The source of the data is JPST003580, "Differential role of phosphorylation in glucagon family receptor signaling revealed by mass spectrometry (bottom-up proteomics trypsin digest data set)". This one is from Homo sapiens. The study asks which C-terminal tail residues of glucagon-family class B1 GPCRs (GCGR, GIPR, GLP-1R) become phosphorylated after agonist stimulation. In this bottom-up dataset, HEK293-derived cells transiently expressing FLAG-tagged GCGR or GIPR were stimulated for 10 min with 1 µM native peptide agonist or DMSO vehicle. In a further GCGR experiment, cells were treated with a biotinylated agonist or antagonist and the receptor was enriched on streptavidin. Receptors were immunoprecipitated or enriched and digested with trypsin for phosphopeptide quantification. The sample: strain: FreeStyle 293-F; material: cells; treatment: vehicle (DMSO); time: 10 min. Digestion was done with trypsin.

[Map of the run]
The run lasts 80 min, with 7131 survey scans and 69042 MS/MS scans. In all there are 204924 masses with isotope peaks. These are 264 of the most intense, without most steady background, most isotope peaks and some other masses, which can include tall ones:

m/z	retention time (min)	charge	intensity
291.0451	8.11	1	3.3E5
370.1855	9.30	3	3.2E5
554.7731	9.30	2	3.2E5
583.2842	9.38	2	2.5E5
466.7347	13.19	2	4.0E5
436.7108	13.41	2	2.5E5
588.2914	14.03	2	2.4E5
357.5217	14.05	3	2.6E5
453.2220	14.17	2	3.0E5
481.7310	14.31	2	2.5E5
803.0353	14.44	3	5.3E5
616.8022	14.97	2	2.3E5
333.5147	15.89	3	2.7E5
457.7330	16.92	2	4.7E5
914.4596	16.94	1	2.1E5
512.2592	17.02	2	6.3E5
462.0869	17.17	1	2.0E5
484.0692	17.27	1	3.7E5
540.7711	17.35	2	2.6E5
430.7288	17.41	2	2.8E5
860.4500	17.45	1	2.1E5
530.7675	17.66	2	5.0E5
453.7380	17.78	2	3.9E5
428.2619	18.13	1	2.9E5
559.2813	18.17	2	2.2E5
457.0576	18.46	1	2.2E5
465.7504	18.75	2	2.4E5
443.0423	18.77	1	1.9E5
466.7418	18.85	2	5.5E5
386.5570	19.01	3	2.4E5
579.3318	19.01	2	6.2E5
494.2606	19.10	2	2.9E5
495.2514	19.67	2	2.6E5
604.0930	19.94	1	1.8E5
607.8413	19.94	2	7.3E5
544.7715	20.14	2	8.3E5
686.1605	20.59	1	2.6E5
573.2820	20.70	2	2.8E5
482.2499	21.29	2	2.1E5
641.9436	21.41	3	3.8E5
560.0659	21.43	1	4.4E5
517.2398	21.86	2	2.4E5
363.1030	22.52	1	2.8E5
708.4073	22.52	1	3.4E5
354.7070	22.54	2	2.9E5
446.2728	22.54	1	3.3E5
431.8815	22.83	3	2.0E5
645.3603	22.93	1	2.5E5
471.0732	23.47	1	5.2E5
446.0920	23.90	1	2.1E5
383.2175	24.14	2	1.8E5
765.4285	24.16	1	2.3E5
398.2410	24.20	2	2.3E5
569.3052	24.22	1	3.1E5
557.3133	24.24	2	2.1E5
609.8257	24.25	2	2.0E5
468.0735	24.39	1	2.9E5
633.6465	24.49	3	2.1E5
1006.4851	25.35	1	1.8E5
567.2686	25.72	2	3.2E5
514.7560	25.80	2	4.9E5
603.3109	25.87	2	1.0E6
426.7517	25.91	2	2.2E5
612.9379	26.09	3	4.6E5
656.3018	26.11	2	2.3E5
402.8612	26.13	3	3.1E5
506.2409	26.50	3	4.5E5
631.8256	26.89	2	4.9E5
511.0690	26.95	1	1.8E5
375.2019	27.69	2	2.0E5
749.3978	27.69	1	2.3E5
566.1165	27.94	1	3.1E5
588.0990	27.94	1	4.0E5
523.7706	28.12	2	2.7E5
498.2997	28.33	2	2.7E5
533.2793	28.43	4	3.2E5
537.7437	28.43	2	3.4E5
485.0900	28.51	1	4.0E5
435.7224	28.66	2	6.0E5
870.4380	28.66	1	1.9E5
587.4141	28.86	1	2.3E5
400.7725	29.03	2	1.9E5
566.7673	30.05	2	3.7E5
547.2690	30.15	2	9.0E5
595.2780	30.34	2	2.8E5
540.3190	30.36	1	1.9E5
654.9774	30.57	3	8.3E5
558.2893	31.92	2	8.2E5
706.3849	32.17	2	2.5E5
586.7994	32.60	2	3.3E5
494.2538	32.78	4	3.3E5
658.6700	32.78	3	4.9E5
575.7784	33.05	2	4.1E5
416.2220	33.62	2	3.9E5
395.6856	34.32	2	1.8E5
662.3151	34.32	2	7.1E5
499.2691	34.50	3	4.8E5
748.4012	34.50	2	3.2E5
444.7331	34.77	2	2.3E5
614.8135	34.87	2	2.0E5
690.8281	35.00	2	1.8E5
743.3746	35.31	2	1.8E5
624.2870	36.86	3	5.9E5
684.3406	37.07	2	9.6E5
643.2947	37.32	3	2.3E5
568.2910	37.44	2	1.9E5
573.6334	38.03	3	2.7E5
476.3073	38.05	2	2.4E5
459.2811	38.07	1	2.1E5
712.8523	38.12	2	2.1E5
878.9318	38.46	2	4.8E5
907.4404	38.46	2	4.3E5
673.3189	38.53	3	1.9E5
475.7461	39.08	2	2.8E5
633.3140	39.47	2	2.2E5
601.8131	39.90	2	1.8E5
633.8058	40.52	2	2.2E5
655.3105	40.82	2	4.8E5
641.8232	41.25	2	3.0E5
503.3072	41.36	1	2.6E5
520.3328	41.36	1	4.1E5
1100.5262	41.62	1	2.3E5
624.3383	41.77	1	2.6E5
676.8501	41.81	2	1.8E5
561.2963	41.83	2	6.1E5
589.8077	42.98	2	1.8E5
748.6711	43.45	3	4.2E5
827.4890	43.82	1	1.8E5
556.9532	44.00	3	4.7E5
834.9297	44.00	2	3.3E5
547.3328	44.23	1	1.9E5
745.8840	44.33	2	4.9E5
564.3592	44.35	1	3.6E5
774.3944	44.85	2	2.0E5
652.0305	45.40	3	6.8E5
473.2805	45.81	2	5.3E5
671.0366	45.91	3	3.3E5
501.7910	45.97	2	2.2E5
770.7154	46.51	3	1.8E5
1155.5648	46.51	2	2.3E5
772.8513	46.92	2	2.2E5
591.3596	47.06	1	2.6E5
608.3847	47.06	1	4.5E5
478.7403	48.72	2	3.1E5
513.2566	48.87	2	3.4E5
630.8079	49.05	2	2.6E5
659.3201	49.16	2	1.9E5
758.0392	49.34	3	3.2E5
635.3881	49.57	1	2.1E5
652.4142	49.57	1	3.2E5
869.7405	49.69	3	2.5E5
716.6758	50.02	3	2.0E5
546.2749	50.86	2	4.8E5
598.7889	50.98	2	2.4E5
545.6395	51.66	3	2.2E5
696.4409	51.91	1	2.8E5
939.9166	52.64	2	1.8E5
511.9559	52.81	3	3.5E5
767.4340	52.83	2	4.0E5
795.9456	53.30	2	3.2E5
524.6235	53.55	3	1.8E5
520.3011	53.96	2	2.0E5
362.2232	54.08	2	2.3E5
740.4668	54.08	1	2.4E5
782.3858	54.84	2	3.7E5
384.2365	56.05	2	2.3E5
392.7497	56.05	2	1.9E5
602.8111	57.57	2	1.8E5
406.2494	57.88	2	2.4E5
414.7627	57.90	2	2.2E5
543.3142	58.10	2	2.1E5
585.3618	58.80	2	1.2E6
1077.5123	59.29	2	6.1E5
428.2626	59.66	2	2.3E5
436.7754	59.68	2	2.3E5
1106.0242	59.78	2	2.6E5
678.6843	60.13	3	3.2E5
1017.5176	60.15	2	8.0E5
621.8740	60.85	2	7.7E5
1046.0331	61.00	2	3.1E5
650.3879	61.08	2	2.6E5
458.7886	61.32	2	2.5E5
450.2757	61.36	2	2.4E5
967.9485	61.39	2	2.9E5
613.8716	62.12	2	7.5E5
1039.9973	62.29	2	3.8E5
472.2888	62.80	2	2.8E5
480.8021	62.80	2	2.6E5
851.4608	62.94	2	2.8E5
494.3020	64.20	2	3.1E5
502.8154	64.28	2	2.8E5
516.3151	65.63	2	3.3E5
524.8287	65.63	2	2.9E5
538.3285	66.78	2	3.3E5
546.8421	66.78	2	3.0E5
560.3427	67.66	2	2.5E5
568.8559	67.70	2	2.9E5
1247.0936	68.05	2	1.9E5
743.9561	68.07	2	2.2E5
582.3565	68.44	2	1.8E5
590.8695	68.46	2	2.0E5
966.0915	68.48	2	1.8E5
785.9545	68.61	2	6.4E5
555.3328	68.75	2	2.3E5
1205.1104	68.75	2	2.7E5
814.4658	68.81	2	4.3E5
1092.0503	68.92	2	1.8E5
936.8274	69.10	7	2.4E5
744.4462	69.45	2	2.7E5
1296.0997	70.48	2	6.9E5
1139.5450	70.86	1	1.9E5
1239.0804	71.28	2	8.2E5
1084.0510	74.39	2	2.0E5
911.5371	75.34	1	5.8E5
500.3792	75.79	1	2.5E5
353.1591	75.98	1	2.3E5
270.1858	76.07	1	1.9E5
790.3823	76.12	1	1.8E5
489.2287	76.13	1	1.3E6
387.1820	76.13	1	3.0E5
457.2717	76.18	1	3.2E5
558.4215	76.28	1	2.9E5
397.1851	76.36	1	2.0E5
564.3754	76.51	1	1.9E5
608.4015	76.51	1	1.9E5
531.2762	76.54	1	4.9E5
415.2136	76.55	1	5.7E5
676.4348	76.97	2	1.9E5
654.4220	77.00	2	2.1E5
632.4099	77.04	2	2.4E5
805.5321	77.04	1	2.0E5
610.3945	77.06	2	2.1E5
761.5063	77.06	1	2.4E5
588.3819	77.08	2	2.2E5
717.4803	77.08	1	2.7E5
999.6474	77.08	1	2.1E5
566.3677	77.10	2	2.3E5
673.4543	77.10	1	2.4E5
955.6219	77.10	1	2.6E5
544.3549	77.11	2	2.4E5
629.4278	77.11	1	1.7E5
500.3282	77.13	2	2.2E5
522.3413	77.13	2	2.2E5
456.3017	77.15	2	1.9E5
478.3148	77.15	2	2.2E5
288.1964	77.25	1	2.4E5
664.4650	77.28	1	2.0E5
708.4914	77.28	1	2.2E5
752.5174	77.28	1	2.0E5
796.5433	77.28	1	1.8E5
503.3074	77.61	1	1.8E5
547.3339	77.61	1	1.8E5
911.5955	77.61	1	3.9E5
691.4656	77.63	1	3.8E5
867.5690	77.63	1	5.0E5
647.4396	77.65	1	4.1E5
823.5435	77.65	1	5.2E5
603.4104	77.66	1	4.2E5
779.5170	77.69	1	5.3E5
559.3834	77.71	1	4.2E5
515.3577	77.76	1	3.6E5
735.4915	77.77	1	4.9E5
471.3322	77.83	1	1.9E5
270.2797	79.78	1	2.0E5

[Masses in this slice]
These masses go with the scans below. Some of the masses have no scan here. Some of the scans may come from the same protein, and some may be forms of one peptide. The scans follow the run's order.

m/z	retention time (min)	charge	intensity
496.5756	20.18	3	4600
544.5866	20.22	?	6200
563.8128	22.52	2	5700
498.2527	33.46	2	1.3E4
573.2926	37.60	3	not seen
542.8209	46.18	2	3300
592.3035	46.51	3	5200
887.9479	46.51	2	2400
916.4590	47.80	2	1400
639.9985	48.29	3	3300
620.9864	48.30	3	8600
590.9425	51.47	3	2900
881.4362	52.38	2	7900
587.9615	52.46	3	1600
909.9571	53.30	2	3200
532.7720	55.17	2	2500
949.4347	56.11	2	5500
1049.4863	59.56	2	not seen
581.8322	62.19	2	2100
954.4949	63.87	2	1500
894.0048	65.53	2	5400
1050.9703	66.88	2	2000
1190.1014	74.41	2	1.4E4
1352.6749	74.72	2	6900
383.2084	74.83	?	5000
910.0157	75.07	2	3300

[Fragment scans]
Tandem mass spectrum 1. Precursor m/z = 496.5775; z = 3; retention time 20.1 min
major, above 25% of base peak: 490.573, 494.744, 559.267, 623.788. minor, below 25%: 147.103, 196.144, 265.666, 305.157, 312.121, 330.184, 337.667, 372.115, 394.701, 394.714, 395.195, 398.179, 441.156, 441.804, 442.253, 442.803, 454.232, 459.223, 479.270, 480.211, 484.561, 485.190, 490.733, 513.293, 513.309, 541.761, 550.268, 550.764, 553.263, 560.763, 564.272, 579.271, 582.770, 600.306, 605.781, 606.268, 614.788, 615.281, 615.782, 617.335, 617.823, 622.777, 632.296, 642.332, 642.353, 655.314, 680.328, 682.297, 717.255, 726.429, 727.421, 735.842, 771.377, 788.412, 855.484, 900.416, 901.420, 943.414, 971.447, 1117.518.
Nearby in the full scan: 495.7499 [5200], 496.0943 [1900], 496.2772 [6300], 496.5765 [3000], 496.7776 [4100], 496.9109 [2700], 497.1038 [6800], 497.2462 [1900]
Explained peaks: nothing assigned
First choice: no reliable match

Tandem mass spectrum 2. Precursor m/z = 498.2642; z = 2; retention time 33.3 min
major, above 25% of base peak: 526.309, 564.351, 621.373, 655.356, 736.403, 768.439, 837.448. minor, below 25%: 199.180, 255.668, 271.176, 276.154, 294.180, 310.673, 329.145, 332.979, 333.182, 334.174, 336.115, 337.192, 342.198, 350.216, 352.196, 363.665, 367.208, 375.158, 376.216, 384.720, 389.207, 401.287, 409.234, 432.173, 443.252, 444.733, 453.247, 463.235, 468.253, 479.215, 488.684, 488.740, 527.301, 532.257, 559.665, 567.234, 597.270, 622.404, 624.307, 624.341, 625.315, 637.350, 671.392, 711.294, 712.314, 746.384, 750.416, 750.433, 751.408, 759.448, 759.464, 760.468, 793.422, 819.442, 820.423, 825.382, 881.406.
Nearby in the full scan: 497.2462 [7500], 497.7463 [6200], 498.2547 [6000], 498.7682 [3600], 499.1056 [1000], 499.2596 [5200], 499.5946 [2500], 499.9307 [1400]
Explained peaks: 271.176 y2-NH3, 334.174 int GYL, 401.287 y3, 432.173 b4, 564.351 y4, 621.373 y5, 736.403 y6, 819.442 y7-H2O, 820.423 y7-NH3, 837.448 y7
First choice: (+57.02)-TTDGYLLR, 70%; alternatively another sequence or form, 30%

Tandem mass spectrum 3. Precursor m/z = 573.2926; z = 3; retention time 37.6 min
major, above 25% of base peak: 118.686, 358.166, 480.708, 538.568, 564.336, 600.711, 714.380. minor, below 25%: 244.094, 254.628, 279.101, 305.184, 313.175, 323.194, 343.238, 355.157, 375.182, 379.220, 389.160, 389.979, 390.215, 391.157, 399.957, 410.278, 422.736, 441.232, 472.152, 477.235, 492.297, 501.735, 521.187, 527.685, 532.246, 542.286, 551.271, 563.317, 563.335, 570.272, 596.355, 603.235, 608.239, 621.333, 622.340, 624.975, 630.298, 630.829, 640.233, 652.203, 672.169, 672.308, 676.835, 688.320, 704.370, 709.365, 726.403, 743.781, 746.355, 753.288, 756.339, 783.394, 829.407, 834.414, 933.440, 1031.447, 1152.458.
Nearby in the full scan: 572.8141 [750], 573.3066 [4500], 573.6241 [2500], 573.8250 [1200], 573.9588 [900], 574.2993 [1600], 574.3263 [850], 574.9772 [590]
Explained peaks: 551.271 b9^2, 563.335 b5, 709.365 b6-NH3, 714.380 y6, 726.403 b6, 829.407 y7
First choice: ALHQLYYDPNIENK, 90%

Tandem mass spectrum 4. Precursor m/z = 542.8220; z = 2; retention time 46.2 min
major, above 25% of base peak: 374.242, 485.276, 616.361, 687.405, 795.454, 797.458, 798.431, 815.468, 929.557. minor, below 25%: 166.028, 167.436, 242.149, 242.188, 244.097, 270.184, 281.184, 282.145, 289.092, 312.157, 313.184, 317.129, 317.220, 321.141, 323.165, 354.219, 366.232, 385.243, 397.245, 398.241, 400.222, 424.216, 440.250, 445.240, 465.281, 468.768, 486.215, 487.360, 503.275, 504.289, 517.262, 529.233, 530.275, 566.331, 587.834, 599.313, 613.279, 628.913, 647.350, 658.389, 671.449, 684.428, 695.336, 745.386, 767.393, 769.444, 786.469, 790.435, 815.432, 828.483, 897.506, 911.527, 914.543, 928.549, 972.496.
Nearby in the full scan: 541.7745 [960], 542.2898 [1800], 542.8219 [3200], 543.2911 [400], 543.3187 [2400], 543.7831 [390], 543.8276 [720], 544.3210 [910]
Explained peaks: 242.188 y2-H2O, 282.145 b2-NH3, 671.449 y6, 695.336 b6-NH3, 769.444 y7-NH3, 786.469 y7, 897.506 y8-NH3, 914.543 y8
First choice: (+57.02)-LQDAINILK, 35%; alternatively another sequence or form, 65%

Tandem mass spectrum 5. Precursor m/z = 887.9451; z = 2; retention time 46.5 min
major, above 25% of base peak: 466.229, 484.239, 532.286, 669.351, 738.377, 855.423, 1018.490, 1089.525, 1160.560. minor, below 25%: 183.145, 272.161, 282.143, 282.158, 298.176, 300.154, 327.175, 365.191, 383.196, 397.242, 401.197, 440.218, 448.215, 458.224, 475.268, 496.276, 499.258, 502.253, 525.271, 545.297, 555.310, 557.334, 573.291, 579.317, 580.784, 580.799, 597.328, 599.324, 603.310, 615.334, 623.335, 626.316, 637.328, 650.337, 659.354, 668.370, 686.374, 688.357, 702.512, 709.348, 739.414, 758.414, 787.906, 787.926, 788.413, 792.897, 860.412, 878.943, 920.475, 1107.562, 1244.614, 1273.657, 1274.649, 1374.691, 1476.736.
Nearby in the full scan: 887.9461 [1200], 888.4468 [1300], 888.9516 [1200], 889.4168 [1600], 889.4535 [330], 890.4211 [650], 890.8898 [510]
Explained peaks: 272.161 a3, 282.143 b3-H2O, 300.154 b3, 383.196 b4-H2O, 475.268 y4, 484.239 b5-H2O, 502.253 b5, 532.286 y5, 580.784 y10^2, 597.328 b6-H2O, 615.334 b6, 637.328 y11^2, 668.370 b7-H2O, 669.351 y6, 686.374 b7, 738.377 y13^2, 787.906 y14^2, 788.413 y14^2 M+1, 855.423 y7, 878.943 precursor-H2O^2, 920.475 b9, 1018.490 y8, 1089.525 y9, 1160.560 y10, 1273.657 y11, 1374.691 y12
First choice: EAVTTIAAYWHGTQAR, 99%

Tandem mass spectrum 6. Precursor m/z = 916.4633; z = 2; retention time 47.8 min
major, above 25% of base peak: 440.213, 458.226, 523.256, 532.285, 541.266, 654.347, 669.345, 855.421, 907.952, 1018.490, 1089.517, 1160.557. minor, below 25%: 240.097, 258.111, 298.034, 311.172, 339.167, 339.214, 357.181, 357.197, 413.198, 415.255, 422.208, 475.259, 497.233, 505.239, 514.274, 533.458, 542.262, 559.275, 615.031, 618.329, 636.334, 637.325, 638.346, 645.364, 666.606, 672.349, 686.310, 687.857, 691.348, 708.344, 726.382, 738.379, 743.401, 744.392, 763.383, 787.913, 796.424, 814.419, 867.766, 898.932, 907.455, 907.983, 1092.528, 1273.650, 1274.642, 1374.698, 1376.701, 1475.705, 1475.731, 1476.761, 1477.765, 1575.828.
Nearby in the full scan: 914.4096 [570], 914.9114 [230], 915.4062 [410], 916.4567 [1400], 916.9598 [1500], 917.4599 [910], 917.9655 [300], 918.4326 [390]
Against scan 5, this peptide measures about 57.04 Da heavier. The peaks in common include scan 5's y8, y9, y10, y11, y11^2, y12, y13^2 and y14^2. Moved by the same mass: that scan's b3 to 357.181, b7 to 743.401.
Explained peaks: 240.097 b2-H2O, 258.111 b2, 339.167 b3-H2O, 357.181 b3, 415.255 int VTTI, 440.213 b4-H2O, 458.226 b4, 475.259 y4, 514.274 y5-H2O, 532.285 y5, 541.266 b5-H2O, 559.275 b5, 637.325 y11^2, 654.347 b6-H2O, 669.345 y6, 672.349 b6, 687.857 y12^2, 738.379 y13^2, 743.401 b7, 787.913 y14^2, 796.424 b8-H2O, 814.419 b8, 855.421 y7, 907.455 precursor-H2O^2, 907.952 precursor-NH3^2, 1018.490 y8, 1089.517 y9, 1160.557 y10, 1273.650 y11, 1374.698 y12, 1475.731 y13
First choice: (+57.02)-EAVTTIAAYWHGTQAR, 60%; alternatively E(+57.02)AVTTIAAYWHGTQAR, 5%; alternatively another sequence or form, 35%
The site of the modification is ambiguous.

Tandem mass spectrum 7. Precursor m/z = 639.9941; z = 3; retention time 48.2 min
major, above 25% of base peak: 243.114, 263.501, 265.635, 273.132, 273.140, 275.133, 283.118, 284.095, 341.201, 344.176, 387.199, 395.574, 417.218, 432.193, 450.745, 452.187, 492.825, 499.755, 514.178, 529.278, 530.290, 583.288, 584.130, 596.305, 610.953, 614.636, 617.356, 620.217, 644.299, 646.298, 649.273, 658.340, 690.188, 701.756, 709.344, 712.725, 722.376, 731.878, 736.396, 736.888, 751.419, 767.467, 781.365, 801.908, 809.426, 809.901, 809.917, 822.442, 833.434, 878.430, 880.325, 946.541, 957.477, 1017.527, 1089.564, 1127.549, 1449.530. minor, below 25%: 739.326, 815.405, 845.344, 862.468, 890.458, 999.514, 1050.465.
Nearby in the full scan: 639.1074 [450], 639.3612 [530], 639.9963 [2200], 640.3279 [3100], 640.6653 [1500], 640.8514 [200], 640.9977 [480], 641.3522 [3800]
Explained peaks: 273.132 a2, 283.118 b2-H2O, 529.278 y4, 644.299 y5, 809.426 y13^2, 999.514 y8-H2O, 1017.527 y8
First choice: NWPSRPYLFLDSTH(+57.02)K, 35%; alternatively another sequence or form, 65%

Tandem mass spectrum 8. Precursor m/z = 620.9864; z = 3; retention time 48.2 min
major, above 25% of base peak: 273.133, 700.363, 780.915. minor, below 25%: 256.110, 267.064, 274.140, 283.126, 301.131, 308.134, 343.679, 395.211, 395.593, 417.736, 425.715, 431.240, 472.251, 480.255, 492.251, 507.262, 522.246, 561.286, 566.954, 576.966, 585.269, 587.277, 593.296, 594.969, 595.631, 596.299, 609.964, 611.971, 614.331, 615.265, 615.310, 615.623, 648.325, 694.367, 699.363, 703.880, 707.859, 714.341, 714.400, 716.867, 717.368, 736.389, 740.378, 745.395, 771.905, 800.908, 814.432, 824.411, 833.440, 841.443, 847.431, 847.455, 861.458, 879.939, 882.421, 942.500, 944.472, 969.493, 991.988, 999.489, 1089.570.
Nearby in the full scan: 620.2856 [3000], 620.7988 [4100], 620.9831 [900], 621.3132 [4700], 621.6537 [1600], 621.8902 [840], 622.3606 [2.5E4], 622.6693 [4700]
Explained peaks: 273.133 a2, 301.131 b2, 472.251 y4, 587.277 y5, 615.310 precursor-NH3^3, 700.363 y6, 771.905 y13-H2O^2, 780.915 y13^2, 847.431 y7, 942.500 y8-H2O
First choice: NWPSRPYLFLDSTHK, 90%

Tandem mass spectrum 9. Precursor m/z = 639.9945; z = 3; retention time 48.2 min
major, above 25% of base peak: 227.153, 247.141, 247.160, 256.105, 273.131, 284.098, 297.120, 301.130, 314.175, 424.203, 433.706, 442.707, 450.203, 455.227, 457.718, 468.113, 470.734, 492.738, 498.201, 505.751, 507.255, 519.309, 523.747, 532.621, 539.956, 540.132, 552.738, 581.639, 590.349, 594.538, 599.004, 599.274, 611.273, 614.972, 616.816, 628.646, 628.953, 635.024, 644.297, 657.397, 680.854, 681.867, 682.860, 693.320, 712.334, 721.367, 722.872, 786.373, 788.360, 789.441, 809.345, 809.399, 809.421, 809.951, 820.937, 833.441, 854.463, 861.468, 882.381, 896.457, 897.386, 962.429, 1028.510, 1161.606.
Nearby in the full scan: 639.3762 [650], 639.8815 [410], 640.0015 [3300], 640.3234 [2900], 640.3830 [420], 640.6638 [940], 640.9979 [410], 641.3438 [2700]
Explained peaks: nothing assigned
First choice: no reliable match

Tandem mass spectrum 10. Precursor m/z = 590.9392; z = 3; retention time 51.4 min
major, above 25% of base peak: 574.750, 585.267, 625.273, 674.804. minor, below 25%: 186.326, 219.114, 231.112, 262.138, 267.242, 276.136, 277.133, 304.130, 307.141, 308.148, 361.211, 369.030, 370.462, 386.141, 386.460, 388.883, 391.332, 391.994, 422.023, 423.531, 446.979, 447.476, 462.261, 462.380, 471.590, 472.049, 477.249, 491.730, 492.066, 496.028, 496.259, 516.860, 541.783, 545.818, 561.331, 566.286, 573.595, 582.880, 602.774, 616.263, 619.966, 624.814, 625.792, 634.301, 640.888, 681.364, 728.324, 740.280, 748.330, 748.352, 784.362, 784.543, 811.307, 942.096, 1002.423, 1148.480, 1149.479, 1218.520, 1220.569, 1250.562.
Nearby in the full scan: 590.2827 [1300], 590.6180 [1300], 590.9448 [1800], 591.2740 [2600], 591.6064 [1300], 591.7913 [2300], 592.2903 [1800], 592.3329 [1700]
Explained peaks: 262.138 y2, 276.136 b3, 361.211 y3, 462.261 y4, 574.750 y9^2, 585.267 precursor-NH3^3, 616.263 y10-H2O^2, 625.273 y10^2, 634.301 y5, 674.804 y11^2, 748.330 y12^2, 1148.480 y9
First choice: GFAFVTFDDHD(+57.02)TVDK, 55%; alternatively GFAFVTFDDH(+57.02)DTVDK, 10%; alternatively another sequence or form, 35%
The site of the modification is ambiguous.

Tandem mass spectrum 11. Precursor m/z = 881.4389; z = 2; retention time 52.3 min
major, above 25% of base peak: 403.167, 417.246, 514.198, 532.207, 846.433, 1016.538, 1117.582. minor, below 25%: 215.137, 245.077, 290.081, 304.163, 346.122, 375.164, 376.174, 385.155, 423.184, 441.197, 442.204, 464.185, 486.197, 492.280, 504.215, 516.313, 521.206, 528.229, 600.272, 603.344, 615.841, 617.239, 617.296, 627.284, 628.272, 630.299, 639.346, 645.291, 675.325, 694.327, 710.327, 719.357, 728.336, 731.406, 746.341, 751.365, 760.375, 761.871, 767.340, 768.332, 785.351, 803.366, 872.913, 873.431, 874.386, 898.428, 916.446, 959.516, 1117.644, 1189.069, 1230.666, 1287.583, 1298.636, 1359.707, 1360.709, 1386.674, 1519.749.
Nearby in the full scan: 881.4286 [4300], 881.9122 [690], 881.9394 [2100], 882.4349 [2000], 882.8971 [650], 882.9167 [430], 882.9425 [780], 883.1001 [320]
Explained peaks: 215.137 a2, 290.081 int C(+57.02)E, 304.163 y2, 385.155 b3-H2O, 403.167 b3, 417.246 y3, 504.215 a4, 514.198 b4-H2O, 516.313 y4, 532.207 b4, 603.344 y5, 615.841 y11^2, 617.296 a5, 627.284 b5-H2O, 645.291 b5, 728.336 b6-H2O, 731.406 y6, 746.341 b6, 751.365 y13-H2O^2, 760.375 y13^2, 785.351 b7-H2O, 803.366 b7, 846.433 y7, 898.428 b8-H2O, 916.446 b8, 959.516 y8, 1016.538 y9, 1117.582 y10, 1230.666 y11, 1359.707 y12, 1360.709 y12 M+1, 1519.749 y13
First choice: EIC(+57.02)ELTGIDQSVLER, 99%

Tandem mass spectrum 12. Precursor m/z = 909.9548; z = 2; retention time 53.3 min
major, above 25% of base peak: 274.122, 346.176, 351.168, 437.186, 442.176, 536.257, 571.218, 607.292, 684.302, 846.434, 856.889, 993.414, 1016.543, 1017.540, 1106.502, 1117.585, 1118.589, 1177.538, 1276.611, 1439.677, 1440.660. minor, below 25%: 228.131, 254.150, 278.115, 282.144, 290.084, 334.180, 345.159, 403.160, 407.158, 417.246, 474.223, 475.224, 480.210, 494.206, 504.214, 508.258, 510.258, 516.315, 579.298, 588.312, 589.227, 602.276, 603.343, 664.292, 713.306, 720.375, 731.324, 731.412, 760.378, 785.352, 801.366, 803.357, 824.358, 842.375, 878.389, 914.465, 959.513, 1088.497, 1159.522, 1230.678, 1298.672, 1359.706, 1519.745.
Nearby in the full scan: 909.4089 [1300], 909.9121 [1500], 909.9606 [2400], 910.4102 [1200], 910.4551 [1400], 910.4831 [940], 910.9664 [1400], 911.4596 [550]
Explained peaks: 282.144 b2-H2O, 417.246 y3, 442.176 b3-H2O, 504.214 int C(+57.02)ELT, 516.315 y4, 571.218 b4-H2O, 589.227 b4, 603.343 y5, 684.302 b5-H2O, 731.412 y6, 760.378 y13^2, 785.352 b6-H2O, 803.357 b6, 842.375 b7-H2O, 846.434 y7, 959.513 y8, 1016.543 y9, 1017.540 y9 M+1, 1088.497 b9, 1117.585 y10, 1118.589 y10 M+1, 1230.678 y11, 1359.706 y12, 1519.745 y13
First choice: E(+57.02)IC(+57.02)ELTGIDQSVLER, 40%; alternatively another sequence or form, 60%

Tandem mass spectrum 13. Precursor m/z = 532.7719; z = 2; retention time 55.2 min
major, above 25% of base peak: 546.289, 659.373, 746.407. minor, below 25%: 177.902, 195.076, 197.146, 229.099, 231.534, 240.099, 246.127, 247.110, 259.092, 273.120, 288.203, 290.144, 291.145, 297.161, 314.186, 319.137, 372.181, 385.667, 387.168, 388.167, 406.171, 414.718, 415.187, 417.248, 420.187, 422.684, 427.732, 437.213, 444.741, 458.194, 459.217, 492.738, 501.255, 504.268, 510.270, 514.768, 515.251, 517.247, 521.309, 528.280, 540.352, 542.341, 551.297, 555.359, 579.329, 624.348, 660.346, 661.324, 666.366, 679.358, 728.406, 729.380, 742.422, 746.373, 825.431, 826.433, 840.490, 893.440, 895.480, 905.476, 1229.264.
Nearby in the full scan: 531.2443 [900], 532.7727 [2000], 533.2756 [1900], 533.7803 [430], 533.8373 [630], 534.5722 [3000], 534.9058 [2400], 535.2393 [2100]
Explained peaks: nothing assigned
First choice: unassigned

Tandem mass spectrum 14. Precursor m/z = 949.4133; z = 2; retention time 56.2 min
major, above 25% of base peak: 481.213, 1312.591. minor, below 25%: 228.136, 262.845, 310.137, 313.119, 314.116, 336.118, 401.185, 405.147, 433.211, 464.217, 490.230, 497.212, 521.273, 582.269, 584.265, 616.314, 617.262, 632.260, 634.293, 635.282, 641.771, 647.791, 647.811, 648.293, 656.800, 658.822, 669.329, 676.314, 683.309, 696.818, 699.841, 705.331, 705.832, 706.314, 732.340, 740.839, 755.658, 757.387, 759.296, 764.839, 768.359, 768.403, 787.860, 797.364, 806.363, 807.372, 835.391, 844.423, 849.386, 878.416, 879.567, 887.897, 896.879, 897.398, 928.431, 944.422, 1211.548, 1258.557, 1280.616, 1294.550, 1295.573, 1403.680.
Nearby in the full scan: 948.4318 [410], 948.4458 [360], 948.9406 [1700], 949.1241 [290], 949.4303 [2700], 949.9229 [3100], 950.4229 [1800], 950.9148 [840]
Explained peaks: nothing assigned
First choice: no peptide assigned

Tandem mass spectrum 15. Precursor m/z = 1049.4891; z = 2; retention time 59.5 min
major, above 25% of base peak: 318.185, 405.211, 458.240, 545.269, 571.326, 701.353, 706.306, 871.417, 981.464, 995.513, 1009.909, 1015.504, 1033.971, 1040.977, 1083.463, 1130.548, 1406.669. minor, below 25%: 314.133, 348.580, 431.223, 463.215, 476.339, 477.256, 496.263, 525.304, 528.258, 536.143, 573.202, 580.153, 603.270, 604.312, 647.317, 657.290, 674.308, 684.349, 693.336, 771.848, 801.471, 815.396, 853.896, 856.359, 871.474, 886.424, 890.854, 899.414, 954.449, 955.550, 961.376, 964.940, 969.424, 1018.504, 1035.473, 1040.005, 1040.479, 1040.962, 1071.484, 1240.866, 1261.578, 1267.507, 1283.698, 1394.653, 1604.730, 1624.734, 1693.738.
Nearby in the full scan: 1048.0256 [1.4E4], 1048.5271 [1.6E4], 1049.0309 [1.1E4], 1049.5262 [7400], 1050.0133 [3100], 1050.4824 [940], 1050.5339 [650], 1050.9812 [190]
Explained peaks: 318.185 b2, 405.211 b3, 458.240 b4-H2O, 545.269 b5-H2O, 674.308 b6-H2O, 706.306 y6, 1015.504 y9, 1040.479 precursor-H2O^2, 1040.977 precursor-NH3^2, 1083.463 b9, 1130.548 y10, 1406.669 y12, 1604.730 y14-H2O, 1693.738 b15
First choice: (+57.02)-LFSASEFEDPLVGEDTER, 40%; alternatively another sequence or form, 60%

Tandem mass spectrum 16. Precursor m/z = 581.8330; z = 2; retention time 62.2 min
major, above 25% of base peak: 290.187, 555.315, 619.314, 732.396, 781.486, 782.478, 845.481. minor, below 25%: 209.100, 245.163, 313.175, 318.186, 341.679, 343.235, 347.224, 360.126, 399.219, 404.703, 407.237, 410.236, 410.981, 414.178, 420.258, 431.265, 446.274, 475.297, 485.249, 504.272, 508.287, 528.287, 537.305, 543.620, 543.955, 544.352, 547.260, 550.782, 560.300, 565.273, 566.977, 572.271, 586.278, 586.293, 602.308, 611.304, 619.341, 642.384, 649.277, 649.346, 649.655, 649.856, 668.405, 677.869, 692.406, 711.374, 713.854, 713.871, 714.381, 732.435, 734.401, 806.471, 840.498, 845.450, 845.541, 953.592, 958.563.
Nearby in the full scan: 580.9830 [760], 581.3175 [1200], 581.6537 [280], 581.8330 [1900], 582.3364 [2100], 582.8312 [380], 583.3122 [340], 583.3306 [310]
Explained peaks: 290.187 a2, 318.186 b2, 343.235 y3-CH4SO, 360.126 int PDM(+15.99), 407.237 y3, 431.265 b3, 544.352 b4, 555.315 y5-CH4SO, 619.314 y5, 714.381 y6-H2O, 732.396 y6, 781.486 y7-CH4SO, 845.481 y7, 958.563 y8
First choice: (+57.02)-FLILPDM(+15.99)LK, 65%; alternatively another sequence or form, 35%

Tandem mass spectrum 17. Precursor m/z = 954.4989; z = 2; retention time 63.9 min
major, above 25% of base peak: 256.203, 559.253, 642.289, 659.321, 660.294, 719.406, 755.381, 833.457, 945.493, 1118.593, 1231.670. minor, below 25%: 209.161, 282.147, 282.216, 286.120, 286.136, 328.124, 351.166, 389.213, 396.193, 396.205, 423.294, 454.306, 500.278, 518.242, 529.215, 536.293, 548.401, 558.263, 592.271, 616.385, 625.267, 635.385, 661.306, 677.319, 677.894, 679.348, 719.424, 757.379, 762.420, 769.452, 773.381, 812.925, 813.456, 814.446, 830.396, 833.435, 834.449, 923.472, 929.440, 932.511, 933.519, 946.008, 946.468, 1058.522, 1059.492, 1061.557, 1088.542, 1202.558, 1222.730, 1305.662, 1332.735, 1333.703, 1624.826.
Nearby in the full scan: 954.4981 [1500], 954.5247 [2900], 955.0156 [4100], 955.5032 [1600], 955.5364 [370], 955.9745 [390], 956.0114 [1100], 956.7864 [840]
Explained peaks: nothing assigned
First choice: none found

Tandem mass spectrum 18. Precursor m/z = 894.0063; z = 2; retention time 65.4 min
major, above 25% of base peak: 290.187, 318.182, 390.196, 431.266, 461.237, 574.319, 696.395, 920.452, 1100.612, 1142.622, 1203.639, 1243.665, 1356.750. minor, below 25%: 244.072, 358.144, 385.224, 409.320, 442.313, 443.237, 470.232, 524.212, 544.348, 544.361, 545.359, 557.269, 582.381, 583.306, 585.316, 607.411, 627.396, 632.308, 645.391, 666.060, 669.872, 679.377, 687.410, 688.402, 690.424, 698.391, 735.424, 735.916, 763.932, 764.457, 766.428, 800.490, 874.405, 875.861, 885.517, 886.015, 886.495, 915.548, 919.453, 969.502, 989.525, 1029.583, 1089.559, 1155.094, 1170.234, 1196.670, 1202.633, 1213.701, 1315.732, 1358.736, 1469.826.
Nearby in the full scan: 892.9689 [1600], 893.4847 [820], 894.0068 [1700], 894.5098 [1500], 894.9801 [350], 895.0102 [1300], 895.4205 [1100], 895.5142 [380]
Explained peaks: 290.187 a2, 318.182 b2, 390.196 y3, 431.266 b3, 461.237 y4, 544.348 b4, 574.319 y5, 627.396 b5-H2O, 645.391 b5, 669.872 y12-H2O^2, 687.410 y6, 735.424 y13^2, 800.490 y7, 969.502 b8-H2O, 1100.612 b9, 1142.622 y10, 1196.670 b10-NH3, 1213.701 b10, 1243.665 y11, 1356.750 y12, 1469.826 y13
First choice: (+57.02)-IFLLTNNNLLLADQK, 70%; alternatively another sequence or form, 30%

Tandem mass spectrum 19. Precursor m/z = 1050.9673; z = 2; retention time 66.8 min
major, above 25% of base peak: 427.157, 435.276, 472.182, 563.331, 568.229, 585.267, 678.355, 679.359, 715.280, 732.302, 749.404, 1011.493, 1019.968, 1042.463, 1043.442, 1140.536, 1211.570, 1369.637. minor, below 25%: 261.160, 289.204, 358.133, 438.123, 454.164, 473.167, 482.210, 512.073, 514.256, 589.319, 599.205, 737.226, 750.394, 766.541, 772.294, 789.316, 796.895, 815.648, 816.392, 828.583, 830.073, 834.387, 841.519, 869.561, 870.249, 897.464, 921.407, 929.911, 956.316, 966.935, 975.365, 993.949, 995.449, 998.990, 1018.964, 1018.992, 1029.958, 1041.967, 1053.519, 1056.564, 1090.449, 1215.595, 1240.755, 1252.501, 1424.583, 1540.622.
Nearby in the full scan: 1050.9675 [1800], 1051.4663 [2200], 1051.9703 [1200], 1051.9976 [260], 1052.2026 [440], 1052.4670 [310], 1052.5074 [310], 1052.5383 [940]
Explained peaks: 261.160 int FL, 435.276 y3, 454.164 b4-H2O, 472.182 b4, 563.331 y4, 568.229 b5-NH3, 585.267 b5, 678.355 y5, 715.280 b6-NH3, 732.302 b6, 749.404 y6, 772.294 b7-NH3, 789.316 b7, 921.407 y16-NH3^2, 929.911 y16^2, 993.949 y17^2, 1011.493 y8, 1041.967 precursor-H2O^2, 1042.463 precursor-NH3^2, 1090.449 b10, 1140.536 y9, 1211.570 y10, 1369.637 y12
First choice: (+57.02)-GQNDLM(+15.99)GTAEDFADQFLR, 85%; alternatively another sequence or form, 15%

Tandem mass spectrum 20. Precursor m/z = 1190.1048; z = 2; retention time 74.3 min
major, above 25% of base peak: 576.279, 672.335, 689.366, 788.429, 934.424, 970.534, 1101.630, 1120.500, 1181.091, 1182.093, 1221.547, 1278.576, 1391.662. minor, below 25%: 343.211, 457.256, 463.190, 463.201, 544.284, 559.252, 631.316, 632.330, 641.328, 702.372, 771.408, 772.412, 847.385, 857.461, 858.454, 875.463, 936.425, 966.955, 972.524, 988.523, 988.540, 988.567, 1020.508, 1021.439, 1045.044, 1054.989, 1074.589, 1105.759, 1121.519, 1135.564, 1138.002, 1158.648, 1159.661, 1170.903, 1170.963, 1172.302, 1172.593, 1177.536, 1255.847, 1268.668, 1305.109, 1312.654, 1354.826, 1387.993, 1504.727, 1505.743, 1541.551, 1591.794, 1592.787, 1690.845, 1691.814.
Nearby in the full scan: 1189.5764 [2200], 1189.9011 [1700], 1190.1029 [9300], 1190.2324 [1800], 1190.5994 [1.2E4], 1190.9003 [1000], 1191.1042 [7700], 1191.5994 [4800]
Explained peaks: 343.211 y3, 457.256 y5, 463.190 b4, 544.284 y6, 559.252 b5-NH3, 576.279 b5, 631.316 y7, 672.335 b6-NH3, 689.366 b6, 771.408 b7-NH3, 788.429 b7, 847.385 y9, 857.461 b8-H2O, 875.463 b8, 934.424 y10, 970.534 b9-H2O, 988.540 b9, 1101.630 b10, 1120.500 y11, 1158.648 b11, 1181.091 precursor-H2O^2, 1221.547 y12, 1278.576 y13, 1391.662 y14, 1504.727 y15, 1505.743 y15 M+1, 1591.794 y16, 1592.787 y16 M+1, 1690.845 y17
First choice: (+57.02)-FSGNLLVSLLGTWSDTSSGGPAR, 70%; alternatively another sequence or form, 30%

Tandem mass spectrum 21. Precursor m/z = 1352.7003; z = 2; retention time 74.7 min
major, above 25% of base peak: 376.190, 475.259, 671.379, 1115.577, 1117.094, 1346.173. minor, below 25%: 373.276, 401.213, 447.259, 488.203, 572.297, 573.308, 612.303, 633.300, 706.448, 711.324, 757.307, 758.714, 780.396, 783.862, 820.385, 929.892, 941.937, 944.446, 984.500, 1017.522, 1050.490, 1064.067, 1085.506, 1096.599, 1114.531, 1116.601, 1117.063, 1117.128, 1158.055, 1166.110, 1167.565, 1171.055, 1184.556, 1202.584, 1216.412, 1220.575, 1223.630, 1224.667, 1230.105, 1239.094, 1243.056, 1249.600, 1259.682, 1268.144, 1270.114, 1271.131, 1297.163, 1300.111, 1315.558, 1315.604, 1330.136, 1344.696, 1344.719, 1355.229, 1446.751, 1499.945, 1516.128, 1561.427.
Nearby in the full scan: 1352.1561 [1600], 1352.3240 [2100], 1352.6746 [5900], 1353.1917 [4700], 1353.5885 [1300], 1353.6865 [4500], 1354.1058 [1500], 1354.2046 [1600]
Explained peaks: 373.276 y3, 376.190 b3, 447.259 a4, 475.259 b4, 572.297 b5, 671.379 b6, 706.448 y6, 1017.522 y18^2, 1096.599 b10, 1115.577 y20^2, 1259.682 b11
First choice: FDLVPVPTNLYGDFFTGDAYVILK, 90%

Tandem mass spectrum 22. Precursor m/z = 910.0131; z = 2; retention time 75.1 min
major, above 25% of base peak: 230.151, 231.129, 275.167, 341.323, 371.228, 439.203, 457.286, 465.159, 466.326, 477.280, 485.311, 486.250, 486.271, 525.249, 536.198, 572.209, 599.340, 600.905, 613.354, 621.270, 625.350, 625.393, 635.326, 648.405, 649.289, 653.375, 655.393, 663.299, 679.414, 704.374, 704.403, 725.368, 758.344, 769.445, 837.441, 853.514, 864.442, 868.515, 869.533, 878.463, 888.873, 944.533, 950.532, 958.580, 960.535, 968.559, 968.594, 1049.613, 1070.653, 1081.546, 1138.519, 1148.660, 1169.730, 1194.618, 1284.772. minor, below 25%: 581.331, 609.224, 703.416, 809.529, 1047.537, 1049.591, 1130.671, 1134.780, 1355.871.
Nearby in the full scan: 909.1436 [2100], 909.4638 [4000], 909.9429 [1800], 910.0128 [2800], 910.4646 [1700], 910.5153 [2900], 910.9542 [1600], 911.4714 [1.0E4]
Explained peaks: nothing assigned
First choice: no confident match

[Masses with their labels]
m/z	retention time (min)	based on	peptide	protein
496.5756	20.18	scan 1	not assigned	-
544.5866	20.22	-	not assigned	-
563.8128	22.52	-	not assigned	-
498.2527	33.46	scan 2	(+57.02)-TTDGYLLR (uncertain)	RPS3A, if the peptide is right
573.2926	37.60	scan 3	ALHQLYYDPNIENK	IPO13
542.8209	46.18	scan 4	(+57.02)-LQDAINILK (only a guess)	LRPPRC, if the peptide is right
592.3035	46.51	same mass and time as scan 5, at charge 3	EAVTTIAAYWHGTQAR	MYO1B
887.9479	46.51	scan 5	EAVTTIAAYWHGTQAR	MYO1B
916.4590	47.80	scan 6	(+57.02)-EAVTTIAAYWHGTQAR (uncertain)	MYO1B, if the peptide is right
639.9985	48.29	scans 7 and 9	NWPSRPYLFLDSTH(+57.02)K (only a guess)	MYO1B, if the peptide is right
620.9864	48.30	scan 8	NWPSRPYLFLDSTHK	MYO1B
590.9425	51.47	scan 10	GFAFVTFDDHD(+57.02)TVDK (uncertain)	HNRNPA3, if the peptide is right
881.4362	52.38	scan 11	EIC(+57.02)ELTGIDQSVLER	MYO1B
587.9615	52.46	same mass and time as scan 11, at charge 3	EIC(+57.02)ELTGIDQSVLER	MYO1B
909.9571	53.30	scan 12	E(+57.02)IC(+57.02)ELTGIDQSVLER (only a guess)	MYO1B, if the peptide is right
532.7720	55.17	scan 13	not assigned	-
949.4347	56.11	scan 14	not assigned	-
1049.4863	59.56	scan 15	(+57.02)-LFSASEFEDPLVGEDTER (only a guess)	FDFT1, if the peptide is right
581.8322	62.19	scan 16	(+57.02)-FLILPDM(+15.99)LK (uncertain)	SNRPD3, if the peptide is right
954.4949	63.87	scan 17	not assigned	-
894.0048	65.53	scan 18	(+57.02)-IFLLTNNNLLLADQK (uncertain)	MYO1B, if the peptide is right
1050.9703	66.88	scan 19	(+57.02)-GQNDLM(+15.99)GTAEDFADQFLR	SURF4
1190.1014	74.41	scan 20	(+57.02)-FSGNLLVSLLGTWSDTSSGGPAR (uncertain)	SEC61A1, if the peptide is right
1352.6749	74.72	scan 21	FDLVPVPTNLYGDFFTGDAYVILK	GSN
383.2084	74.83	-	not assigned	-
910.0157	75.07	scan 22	not assigned	-

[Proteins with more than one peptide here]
- Scans 5, 8 and 11: 3 peptides of Unconventional myosin-Ib (MYO1B, O43795). These scans cover residues 308-322, 781-796 and 898-912 of its 1136 residues. Scans 6, 7, 12 and 18 may belong here too.